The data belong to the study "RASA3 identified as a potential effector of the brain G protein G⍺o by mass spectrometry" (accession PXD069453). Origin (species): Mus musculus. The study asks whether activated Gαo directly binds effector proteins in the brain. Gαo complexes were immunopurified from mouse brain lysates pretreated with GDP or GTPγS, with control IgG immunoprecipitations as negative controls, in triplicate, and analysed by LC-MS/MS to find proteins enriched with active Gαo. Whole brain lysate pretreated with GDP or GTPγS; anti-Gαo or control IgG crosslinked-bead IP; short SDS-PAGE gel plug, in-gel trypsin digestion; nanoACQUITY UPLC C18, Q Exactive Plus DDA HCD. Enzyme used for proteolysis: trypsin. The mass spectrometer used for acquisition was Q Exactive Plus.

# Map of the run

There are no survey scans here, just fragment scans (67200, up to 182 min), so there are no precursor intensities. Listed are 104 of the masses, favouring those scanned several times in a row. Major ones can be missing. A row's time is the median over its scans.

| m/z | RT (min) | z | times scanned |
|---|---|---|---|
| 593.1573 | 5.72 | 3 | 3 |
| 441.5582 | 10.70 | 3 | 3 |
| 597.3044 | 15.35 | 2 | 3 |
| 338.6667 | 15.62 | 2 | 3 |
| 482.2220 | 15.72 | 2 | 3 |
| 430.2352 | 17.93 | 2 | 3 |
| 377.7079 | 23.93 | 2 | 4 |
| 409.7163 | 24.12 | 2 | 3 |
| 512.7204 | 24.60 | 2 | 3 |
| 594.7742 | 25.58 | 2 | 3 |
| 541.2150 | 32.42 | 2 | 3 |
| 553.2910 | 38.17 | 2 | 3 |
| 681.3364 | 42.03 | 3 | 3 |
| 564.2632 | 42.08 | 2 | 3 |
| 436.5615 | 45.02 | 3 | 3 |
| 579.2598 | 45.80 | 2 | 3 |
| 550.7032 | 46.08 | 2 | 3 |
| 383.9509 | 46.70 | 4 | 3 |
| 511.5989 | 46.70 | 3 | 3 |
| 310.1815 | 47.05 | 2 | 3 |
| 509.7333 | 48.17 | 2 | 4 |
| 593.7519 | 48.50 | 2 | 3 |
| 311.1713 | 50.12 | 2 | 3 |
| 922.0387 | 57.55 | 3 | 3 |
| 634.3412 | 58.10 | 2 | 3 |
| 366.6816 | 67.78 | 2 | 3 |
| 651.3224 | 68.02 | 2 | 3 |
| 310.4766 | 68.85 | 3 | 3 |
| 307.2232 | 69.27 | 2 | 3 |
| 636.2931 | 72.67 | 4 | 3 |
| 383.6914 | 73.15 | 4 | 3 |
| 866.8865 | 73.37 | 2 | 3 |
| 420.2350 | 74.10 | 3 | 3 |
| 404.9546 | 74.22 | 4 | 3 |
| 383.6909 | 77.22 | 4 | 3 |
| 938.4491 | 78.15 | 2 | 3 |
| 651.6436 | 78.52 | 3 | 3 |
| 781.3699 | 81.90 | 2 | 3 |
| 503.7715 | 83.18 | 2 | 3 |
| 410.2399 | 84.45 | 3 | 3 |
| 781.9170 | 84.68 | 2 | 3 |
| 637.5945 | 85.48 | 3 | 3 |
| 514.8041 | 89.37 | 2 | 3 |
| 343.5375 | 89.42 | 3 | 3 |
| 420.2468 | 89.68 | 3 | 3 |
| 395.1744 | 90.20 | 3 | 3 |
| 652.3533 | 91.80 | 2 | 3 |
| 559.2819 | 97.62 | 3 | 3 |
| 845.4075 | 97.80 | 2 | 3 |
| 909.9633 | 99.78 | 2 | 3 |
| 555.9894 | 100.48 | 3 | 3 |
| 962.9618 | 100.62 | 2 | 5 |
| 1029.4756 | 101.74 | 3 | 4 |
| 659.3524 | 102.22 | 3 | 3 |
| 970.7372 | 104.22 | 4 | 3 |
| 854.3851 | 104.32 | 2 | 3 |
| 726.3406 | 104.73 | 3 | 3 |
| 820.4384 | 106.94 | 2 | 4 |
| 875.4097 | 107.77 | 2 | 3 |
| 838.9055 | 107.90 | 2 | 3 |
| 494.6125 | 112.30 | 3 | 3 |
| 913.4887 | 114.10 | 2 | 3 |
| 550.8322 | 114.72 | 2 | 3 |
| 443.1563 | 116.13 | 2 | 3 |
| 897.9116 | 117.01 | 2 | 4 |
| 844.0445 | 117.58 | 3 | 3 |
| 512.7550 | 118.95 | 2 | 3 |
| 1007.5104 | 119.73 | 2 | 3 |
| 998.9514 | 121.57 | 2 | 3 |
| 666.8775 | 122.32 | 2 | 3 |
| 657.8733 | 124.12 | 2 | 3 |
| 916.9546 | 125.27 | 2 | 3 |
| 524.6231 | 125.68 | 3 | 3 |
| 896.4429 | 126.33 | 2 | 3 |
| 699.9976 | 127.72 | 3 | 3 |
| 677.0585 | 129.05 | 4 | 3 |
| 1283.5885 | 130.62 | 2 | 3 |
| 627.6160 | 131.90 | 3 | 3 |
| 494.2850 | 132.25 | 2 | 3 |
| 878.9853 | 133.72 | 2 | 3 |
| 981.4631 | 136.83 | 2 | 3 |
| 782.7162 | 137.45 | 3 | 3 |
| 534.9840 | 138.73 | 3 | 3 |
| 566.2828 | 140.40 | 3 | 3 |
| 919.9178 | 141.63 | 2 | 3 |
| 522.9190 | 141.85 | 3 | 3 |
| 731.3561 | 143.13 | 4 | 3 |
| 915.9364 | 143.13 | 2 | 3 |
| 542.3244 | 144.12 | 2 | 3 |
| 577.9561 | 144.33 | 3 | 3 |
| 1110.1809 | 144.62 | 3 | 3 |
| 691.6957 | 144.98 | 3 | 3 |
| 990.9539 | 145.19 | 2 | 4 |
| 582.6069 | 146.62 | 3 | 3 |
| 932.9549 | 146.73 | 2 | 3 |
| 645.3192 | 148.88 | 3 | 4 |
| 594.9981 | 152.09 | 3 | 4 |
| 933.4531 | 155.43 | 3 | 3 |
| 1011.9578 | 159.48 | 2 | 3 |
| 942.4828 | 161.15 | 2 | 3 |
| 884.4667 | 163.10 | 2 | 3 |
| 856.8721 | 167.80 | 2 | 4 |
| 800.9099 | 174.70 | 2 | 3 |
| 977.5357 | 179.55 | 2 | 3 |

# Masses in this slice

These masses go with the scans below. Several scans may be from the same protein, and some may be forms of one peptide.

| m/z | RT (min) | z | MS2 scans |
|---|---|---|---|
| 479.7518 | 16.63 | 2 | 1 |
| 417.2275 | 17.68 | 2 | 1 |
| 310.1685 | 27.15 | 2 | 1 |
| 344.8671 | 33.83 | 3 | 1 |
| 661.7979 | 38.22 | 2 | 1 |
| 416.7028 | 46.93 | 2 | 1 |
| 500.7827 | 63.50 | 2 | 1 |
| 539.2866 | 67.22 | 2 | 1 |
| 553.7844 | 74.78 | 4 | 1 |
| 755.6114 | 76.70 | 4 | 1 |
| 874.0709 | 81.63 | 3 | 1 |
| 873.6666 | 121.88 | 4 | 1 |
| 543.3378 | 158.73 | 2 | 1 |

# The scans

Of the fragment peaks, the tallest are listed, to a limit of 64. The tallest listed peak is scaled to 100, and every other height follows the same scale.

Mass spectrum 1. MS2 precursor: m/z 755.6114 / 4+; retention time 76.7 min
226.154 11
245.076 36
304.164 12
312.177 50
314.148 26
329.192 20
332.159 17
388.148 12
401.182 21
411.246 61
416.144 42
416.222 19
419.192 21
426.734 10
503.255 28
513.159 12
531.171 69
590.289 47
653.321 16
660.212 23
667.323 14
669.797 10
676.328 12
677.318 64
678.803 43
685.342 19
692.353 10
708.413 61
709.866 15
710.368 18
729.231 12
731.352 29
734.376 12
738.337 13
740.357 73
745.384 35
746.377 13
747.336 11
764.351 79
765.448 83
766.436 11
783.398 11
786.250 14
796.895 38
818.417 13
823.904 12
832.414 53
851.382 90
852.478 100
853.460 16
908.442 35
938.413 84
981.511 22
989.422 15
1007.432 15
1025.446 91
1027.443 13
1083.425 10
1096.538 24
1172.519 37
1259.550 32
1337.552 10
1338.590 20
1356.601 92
Peak annotations:
- int PK, 226.154
- int PSF-H2O, 314.148
- y3, 329.192
- int PSF, 332.159
- y4, 416.222
- int PSFS, 419.192
- y5, 503.255
- y6, 590.289
- b13-H2O^2, 667.323
- y14-H2O^2, 669.797
- b13^2, 676.328
- y7, 677.318
- y14^2, 678.803
- b14-H2O^2, 731.352
- int PKEELH, 734.376
- b14^2, 740.357
- y8, 764.351
- b15^2, 796.895
- b16-NH3^2, 823.904
- b16^2, 832.414
- y9, 851.382
- b8, 908.442
- y10, 938.413
- y11-H2O, 1007.432
- y11, 1025.446
- y12, 1172.519
- y13, 1259.550
- y14-H2O, 1338.590
- y14, 1356.601
Top hit: SSPKEELHPTASSQLAPSFSSSSSSSSGPR 0.99
From: Signal-induced proliferation-associated 1-like protein 1 (Sipa1l1, Q8C0T5)

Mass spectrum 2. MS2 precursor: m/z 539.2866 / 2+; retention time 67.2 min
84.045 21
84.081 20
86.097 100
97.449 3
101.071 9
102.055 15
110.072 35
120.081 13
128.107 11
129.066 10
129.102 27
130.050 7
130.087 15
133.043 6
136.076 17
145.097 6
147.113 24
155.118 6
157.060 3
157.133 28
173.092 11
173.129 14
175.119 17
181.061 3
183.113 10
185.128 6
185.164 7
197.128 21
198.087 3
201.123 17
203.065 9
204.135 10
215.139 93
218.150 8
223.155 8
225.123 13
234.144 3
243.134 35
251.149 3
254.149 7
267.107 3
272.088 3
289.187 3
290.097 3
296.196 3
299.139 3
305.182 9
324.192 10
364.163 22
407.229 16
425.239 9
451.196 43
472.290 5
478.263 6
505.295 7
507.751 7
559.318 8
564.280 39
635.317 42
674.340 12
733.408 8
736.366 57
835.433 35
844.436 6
Peak annotations:
- immonium E-H2O, 84.045
- immonium K-NH3, 84.081
- immonium L/I, 86.097
- a1, 102.055
- y1-H2O, 129.102
- y1-NH3, 130.087
- immonium C(cam), 133.043
- int TA-CO, 145.097
- y1, 147.113
- int AL-CO, 157.133
- int TA, 173.092
- int VT-CO, 173.129
- int VT-H2O, 183.113
- int AL, 185.128
- int VT, 201.123
- y2, 204.135
- a2, 215.139
- b2-H2O, 225.123
- b2, 243.134
- b3-H2O, 324.192
- y3, 364.163
- b4-H2O, 425.239
- y4, 451.196
- y5, 564.280
- y6, 635.317
- y7, 736.366
- y8, 835.433
Top hit: EIVTALSC(+57.02)GK 0.99
From: NAD(+) hydrolase SARM1 (Sarm1, Q6PDS3)

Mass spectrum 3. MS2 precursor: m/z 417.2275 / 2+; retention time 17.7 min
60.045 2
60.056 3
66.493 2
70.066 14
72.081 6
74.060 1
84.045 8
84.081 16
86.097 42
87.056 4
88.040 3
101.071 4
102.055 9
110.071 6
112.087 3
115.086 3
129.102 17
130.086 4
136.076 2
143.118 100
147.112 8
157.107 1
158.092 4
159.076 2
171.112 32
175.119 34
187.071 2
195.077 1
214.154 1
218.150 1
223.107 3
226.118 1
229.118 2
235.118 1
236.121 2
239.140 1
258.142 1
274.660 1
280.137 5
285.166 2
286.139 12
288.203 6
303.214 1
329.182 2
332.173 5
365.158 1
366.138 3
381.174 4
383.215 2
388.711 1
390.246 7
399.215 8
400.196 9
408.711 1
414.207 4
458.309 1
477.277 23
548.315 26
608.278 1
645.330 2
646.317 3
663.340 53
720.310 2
Peak annotations:
- immonium S, 60.045
- immonium K-NH3, 84.081
- immonium L/I, 86.097
- immonium D, 88.040
- immonium R-NH3, 112.087
- a2, 143.118
- y1-H2O, 157.107
- y1-NH3, 158.092
- int AS, 159.076
- b2, 171.112
- y1, 175.119
- int DA, 187.071
- int LD, 229.118
- y4^2, 239.140
- a3, 258.142
- y5^2, 274.660
- b3, 286.139
- y2, 303.214
- y6^2, 332.173
- y7^2, 388.711
- y3, 390.246
- prec-NH3^2, 408.711
- y4, 477.277
- y5, 548.315
- y6-H2O, 645.330
- y6-NH3, 646.317
- y6, 663.340
Top hit: GLDASSKR 0.99
From: a variant or close relative of SRC kinase signaling inhibitor 1 (Srcin1, Q9QWI6)

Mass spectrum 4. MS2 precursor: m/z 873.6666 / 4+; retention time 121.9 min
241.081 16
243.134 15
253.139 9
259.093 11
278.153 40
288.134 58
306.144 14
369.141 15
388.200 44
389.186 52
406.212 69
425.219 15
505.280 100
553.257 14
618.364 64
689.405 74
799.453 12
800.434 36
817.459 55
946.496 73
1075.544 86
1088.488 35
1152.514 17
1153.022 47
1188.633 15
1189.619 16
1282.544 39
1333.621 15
Peak annotations:
- int EE-H2O, 241.081
- int LE, 243.134
- int EE, 259.093
- y2, 278.153
- b3-H2O, 288.134
- b3, 306.144
- y3-H2O, 388.200
- y3-NH3, 389.186
- y3, 406.212
- y4, 505.280
- y5, 618.364
- y6, 689.405
- y7-NH3, 800.434
- y7, 817.459
- y8, 946.496
- y9, 1075.544
- b21^2, 1088.488
- b22^2, 1152.514
- b22^2 isotope, 1153.022
- y10, 1188.633
Top hit: ASFFAASDENHRPLSAASNSDQLEEQALVQMK 0.90
From: Signal-induced proliferation-associated 1-like protein 1 (Sipa1l1, Q8C0T5)

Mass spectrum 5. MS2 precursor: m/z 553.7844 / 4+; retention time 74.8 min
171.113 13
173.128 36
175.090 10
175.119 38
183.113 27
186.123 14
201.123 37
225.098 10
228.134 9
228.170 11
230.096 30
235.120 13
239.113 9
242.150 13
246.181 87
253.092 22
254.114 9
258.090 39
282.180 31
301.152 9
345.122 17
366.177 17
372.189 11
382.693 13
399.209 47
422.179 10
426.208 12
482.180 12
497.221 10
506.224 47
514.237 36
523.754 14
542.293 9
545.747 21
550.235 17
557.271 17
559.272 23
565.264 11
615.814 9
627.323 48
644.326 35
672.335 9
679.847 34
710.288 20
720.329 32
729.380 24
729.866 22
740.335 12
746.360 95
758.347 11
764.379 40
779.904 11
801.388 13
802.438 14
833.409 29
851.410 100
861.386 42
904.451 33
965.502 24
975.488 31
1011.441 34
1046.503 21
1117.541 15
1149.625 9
Peak annotations:
- a2, 201.123
- y2-H2O, 228.170
- y2, 246.181
- b3, 366.177
- b7-H2O, 740.335
- b7, 758.347
- y7, 802.438
- y8, 965.502
- y10, 1149.625
Top hit: IDHTGFSPHAAIYSTRPDVK 0.90
From: Gamma-adducin (Add3, Q9QYB5)
Further peaks fit a co-eluting peptide: VTVAGLAGKDPVQC(+57.02)SR [z=3] - y1 175.119, y3 422.179, y6 746.360, y7 861.386, y9 1046.503, y10 1117.541

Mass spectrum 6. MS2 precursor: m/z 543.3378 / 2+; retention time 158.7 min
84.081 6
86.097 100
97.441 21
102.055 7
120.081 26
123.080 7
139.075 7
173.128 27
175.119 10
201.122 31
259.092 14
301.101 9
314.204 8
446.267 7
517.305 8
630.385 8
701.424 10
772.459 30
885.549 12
Peak annotations:
- immonium L/I, 86.097
- a2, 173.128
- y1, 175.119
- b2, 201.122
- b3, 314.204
- y4, 446.267
- y5, 517.305
- y6, 630.385
- y7, 701.424
- y8, 772.459
- y9, 885.549
Top hit: SLLAALAALSR 0.99
From: Sprouty-related, EVH1 domain-containing protein 3 (Spred3, Q6P6N5)

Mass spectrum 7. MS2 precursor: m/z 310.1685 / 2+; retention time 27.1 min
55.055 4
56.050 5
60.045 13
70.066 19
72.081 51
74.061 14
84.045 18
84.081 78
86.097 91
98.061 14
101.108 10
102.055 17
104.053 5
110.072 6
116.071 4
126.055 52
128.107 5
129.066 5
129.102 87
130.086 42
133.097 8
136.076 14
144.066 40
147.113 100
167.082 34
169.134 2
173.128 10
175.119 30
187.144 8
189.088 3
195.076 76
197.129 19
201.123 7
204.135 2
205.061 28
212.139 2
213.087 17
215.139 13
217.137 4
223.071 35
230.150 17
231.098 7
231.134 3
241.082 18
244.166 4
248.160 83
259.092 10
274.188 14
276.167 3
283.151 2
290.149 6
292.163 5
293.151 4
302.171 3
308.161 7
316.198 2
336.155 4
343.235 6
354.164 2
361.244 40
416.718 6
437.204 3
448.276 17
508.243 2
Peak annotations: none
Top hit: no confident match

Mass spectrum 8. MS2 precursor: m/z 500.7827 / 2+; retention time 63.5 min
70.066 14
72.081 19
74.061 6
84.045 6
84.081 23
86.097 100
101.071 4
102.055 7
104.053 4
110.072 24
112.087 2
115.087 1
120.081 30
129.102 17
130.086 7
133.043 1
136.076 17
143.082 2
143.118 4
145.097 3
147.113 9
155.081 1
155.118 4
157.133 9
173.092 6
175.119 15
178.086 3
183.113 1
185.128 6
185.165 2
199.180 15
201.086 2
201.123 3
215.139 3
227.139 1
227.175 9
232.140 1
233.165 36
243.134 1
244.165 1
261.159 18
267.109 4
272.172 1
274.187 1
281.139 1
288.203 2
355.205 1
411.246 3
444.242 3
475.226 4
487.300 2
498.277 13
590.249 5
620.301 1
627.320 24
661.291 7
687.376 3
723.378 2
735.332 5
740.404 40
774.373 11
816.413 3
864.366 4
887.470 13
Peak annotations:
- immonium V, 72.081
- immonium E-H2O, 84.045
- immonium L/I, 86.097
- immonium E, 102.055
- immonium H, 110.072
- immonium R-NH3, 112.087
- immonium F, 120.081
- y1, 175.119
- int LE-CO, 215.139
- a2, 233.165
- int LE, 243.134
- b2, 261.159
- y2, 274.187
- y3, 411.246
- y7^2, 444.242
- y4, 498.277
- y5, 627.320
- y6-NH3, 723.378
- y6, 740.404
- y7, 887.470
Top hit: IFLESHVR 0.99
From: Cullin-2 (Cul2, Q9D4H8)

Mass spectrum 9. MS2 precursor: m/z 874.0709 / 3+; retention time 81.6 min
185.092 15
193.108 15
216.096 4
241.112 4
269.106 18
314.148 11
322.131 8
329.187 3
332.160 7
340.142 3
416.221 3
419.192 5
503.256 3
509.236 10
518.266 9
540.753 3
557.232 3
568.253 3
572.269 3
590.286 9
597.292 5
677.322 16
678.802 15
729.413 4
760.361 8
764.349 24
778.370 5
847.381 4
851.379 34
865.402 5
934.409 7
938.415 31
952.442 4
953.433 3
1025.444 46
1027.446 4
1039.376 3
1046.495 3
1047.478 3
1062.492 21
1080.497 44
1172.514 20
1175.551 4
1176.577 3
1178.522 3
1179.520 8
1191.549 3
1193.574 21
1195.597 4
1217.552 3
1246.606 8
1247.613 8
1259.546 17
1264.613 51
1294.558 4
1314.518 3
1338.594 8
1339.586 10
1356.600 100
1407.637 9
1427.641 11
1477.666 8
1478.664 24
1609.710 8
Relative to scan 1, this peptide measures about 399.23 Da lighter. Shared peaks include scan 1's y8, y9, y10, y11, y12, y13, y14 and y14^2. Moved by the same mass, divided by the ion's charge: scan 1's b14^2 to 540.753 (b10^2 here), b15^2 to 597.292 (b11^2 here).
Peak annotations:
- int PS, 185.092
- int SQ, 216.096
- int PSF-H2O, 314.148
- int PSF, 332.160
- y4, 416.221
- int PSFS, 419.192
- y5, 503.256
- b4, 509.236
- b10^2, 540.753
- int PTASSQ, 572.269
- y6, 590.286
- b11^2, 597.292
- y7, 677.322
- y14^2, 678.802
- b7-H2O, 760.361
- y8, 764.349
- b7, 778.370
- y9, 851.379
- b8, 865.402
- y10, 938.415
- b9, 952.442
- y11, 1025.444
- y22-H2O^2, 1047.478
- b10-H2O, 1062.492
- b10, 1080.497
- y12, 1172.514
- b11, 1193.574
- b12-H2O, 1246.606
- b12-H2O isotope, 1247.613
- y13, 1259.546
- b12, 1264.613
- y14-H2O, 1338.594
- y14-H2O isotope, 1339.586
- y14, 1356.600
- y15, 1427.641
Top hit: EELHPTASSQLAPSFSSSSSSSSGPR 0.90
From: Signal-induced proliferation-associated 1-like protein 1 (Sipa1l1, Q8C0T5)

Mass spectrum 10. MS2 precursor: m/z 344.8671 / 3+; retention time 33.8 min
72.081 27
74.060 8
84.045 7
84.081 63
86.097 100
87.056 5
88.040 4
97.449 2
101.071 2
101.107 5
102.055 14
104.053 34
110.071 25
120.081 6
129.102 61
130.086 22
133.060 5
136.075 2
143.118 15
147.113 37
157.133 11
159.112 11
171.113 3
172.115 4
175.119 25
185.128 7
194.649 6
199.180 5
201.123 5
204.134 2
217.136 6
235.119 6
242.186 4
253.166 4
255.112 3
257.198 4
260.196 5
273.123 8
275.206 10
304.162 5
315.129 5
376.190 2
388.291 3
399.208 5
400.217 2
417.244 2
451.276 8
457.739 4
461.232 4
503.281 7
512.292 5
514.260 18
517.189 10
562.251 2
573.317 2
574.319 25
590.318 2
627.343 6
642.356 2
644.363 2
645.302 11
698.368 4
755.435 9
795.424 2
Peak annotations:
- y1^2, 74.060
- immonium E-H2O, 84.045
- immonium K-NH3, 84.081
- immonium L/I, 86.097
- immonium D, 88.040
- immonium K, 101.107
- immonium E, 102.055
- immonium M, 104.053
- y1-H2O, 129.102
- y1-NH3, 130.086
- y1, 147.113
- y3^2, 194.649
- b3^2, 201.123
- a2, 217.136
- y2-H2O, 257.198
- y2, 275.206
- y3, 388.291
- y7^2, 451.276
- int LRED, 514.260
- b5, 645.302
Top hit: MLREDLKK 0.95
From: Signal-induced proliferation-associated 1-like protein 1 (Sipa1l1, Q8C0T5)

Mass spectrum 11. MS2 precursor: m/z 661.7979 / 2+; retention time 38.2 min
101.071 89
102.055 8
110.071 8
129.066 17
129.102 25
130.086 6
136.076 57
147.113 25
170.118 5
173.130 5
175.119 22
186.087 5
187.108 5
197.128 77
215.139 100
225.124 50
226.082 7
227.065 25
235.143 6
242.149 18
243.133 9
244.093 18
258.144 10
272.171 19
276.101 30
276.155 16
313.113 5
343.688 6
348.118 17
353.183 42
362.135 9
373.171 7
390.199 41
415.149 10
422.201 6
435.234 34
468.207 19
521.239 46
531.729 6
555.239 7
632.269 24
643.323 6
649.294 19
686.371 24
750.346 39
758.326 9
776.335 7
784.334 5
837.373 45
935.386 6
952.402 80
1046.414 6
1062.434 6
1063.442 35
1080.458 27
Peak annotations:
- immonium Q, 101.071
- a1, 102.055
- y1-H2O, 129.102
- y1-NH3, 130.086
- y1, 147.113
- a2, 215.139
- b2-H2O, 225.124
- int LQ, 242.149
- b2, 243.133
- int QD, 244.093
- y2-H2O, 258.144
- y2, 276.155
- b3-H2O, 353.183
- y3-NH3, 373.171
- y3, 390.199
- b4-H2O, 468.207
- y4, 521.239
- y9-H2O^2, 531.729
- b5-H2O, 555.239
- y5-NH3, 632.269
- y5, 649.294
- y6, 750.346
- b7-H2O, 784.334
- y7, 837.373
- y8-NH3, 935.386
- y8, 952.402
- y9-H2O, 1062.434
- y9-NH3, 1063.442
- y9, 1080.458
Top hit: ELQDSTQMNEK 0.99
From: Cullin-2 (Cul2, Q9D4H8)

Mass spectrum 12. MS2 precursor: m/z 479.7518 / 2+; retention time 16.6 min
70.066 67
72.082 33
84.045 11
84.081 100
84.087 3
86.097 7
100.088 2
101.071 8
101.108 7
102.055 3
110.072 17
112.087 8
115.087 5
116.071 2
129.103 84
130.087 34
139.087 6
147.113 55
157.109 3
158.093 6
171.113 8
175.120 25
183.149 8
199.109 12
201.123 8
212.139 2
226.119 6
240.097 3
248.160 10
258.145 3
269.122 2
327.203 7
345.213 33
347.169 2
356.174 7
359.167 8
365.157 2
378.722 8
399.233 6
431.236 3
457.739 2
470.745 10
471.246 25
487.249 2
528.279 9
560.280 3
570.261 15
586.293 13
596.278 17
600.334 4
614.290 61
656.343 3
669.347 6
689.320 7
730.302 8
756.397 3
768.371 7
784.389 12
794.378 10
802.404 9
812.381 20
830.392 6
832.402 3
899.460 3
Peak annotations:
- immonium P, 70.066
- immonium K-NH3, 84.081
- immonium K, 101.108
- immonium R-NH3, 112.087
- y1-H2O, 129.103
- y1-NH3, 130.087
- y1, 147.113
- int PT-CO, 171.113
- int PT, 199.109
- y2, 248.160
- y3-H2O, 327.203
- y3, 345.213
- b7-H2O^2, 347.169
- b7^2, 356.174
- b3, 359.167
- y7^2, 378.722
- prec-H2O^2, 470.745
- a6, 586.293
- b6-H2O, 596.278
- y6, 600.334
- b6, 614.290
- b8-H2O, 794.378
- b8, 812.381
Top hit: SDRGPTPTK 0.95
From: Signal-induced proliferation-associated 1-like protein 1 (Sipa1l1, Q8C0T5)

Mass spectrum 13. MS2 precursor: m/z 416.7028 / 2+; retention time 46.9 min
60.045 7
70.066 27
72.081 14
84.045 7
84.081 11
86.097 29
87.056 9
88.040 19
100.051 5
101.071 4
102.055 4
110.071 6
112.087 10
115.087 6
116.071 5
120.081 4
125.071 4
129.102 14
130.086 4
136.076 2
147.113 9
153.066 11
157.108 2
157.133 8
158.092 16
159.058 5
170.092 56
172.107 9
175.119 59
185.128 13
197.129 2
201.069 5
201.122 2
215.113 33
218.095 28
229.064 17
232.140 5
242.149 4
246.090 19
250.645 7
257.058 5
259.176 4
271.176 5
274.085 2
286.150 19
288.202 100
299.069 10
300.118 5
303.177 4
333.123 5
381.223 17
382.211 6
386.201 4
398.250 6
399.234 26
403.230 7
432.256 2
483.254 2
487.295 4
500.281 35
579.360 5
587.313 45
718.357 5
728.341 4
Peak annotations:
- immonium S, 60.045
- immonium P, 70.066
- immonium L/I, 86.097
- a1, 87.056
- immonium D, 88.040
- immonium R-NH3, 112.087
- y1-H2O, 157.108
- y1-NH3, 158.092
- y1, 175.119
- a2, 218.095
- b2-NH3, 229.064
- b2, 246.090
- y4^2, 250.645
- y2-NH3, 271.176
- y2, 288.202
- int SPD, 300.118
- b3, 333.123
- y3-NH3, 386.201
- y3, 403.230
- y4-NH3, 483.254
- y4, 500.281
- y5, 587.313
- y6, 718.357
Top hit: NMSPDLR 0.99
From: Gamma-adducin (Add3, Q9QYB5)

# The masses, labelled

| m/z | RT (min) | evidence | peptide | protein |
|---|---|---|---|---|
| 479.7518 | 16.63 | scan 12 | SDRGPTPTK | Sipa1l1 |
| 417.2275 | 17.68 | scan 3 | GLDASSKR | a variant or close relative of Srcin1 |
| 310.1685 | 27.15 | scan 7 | no label | - |
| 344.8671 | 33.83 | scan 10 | MLREDLKK | Sipa1l1 |
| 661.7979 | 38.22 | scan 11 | ELQDSTQMNEK | Cul2 |
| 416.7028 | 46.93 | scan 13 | NMSPDLR | Add3 |
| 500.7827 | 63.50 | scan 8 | IFLESHVR | Cul2 |
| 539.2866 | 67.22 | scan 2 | EIVTALSC(+57.02)GK | Sarm1 |
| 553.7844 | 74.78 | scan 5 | IDHTGFSPHAAIYSTRPDVK | Add3 |
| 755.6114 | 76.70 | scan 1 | SSPKEELHPTASSQLAPSFSSSSSSSSGPR | Sipa1l1 |
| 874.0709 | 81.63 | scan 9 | EELHPTASSQLAPSFSSSSSSSSGPR | Sipa1l1 |
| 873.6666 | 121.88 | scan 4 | ASFFAASDENHRPLSAASNSDQLEEQALVQMK | Sipa1l1 |
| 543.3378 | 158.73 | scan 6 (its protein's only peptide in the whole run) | SLLAALAALSR | Spred3 (rests on one peptide) |

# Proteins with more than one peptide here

- Scans 1, 4, 9, 10 and 12: 5 peptides of Signal-induced proliferation-associated 1-like protein 1 (Sipa1l1, Q8C0T5). These scans cover residues 234-242, 1421-1450, 1673-1704 and 1728-1735 of its 1782 residues.
- Scans 5 and 13: 2 peptides of Gamma-adducin (Add3, Q9QYB5). These scans cover residues 40-46 and 208-227 of its 706 residues.
- Scans 8 and 11: 2 peptides of Cullin-2 (Cul2, Q9D4H8). These scans cover residues 63-70 and 598-608 of its 745 residues.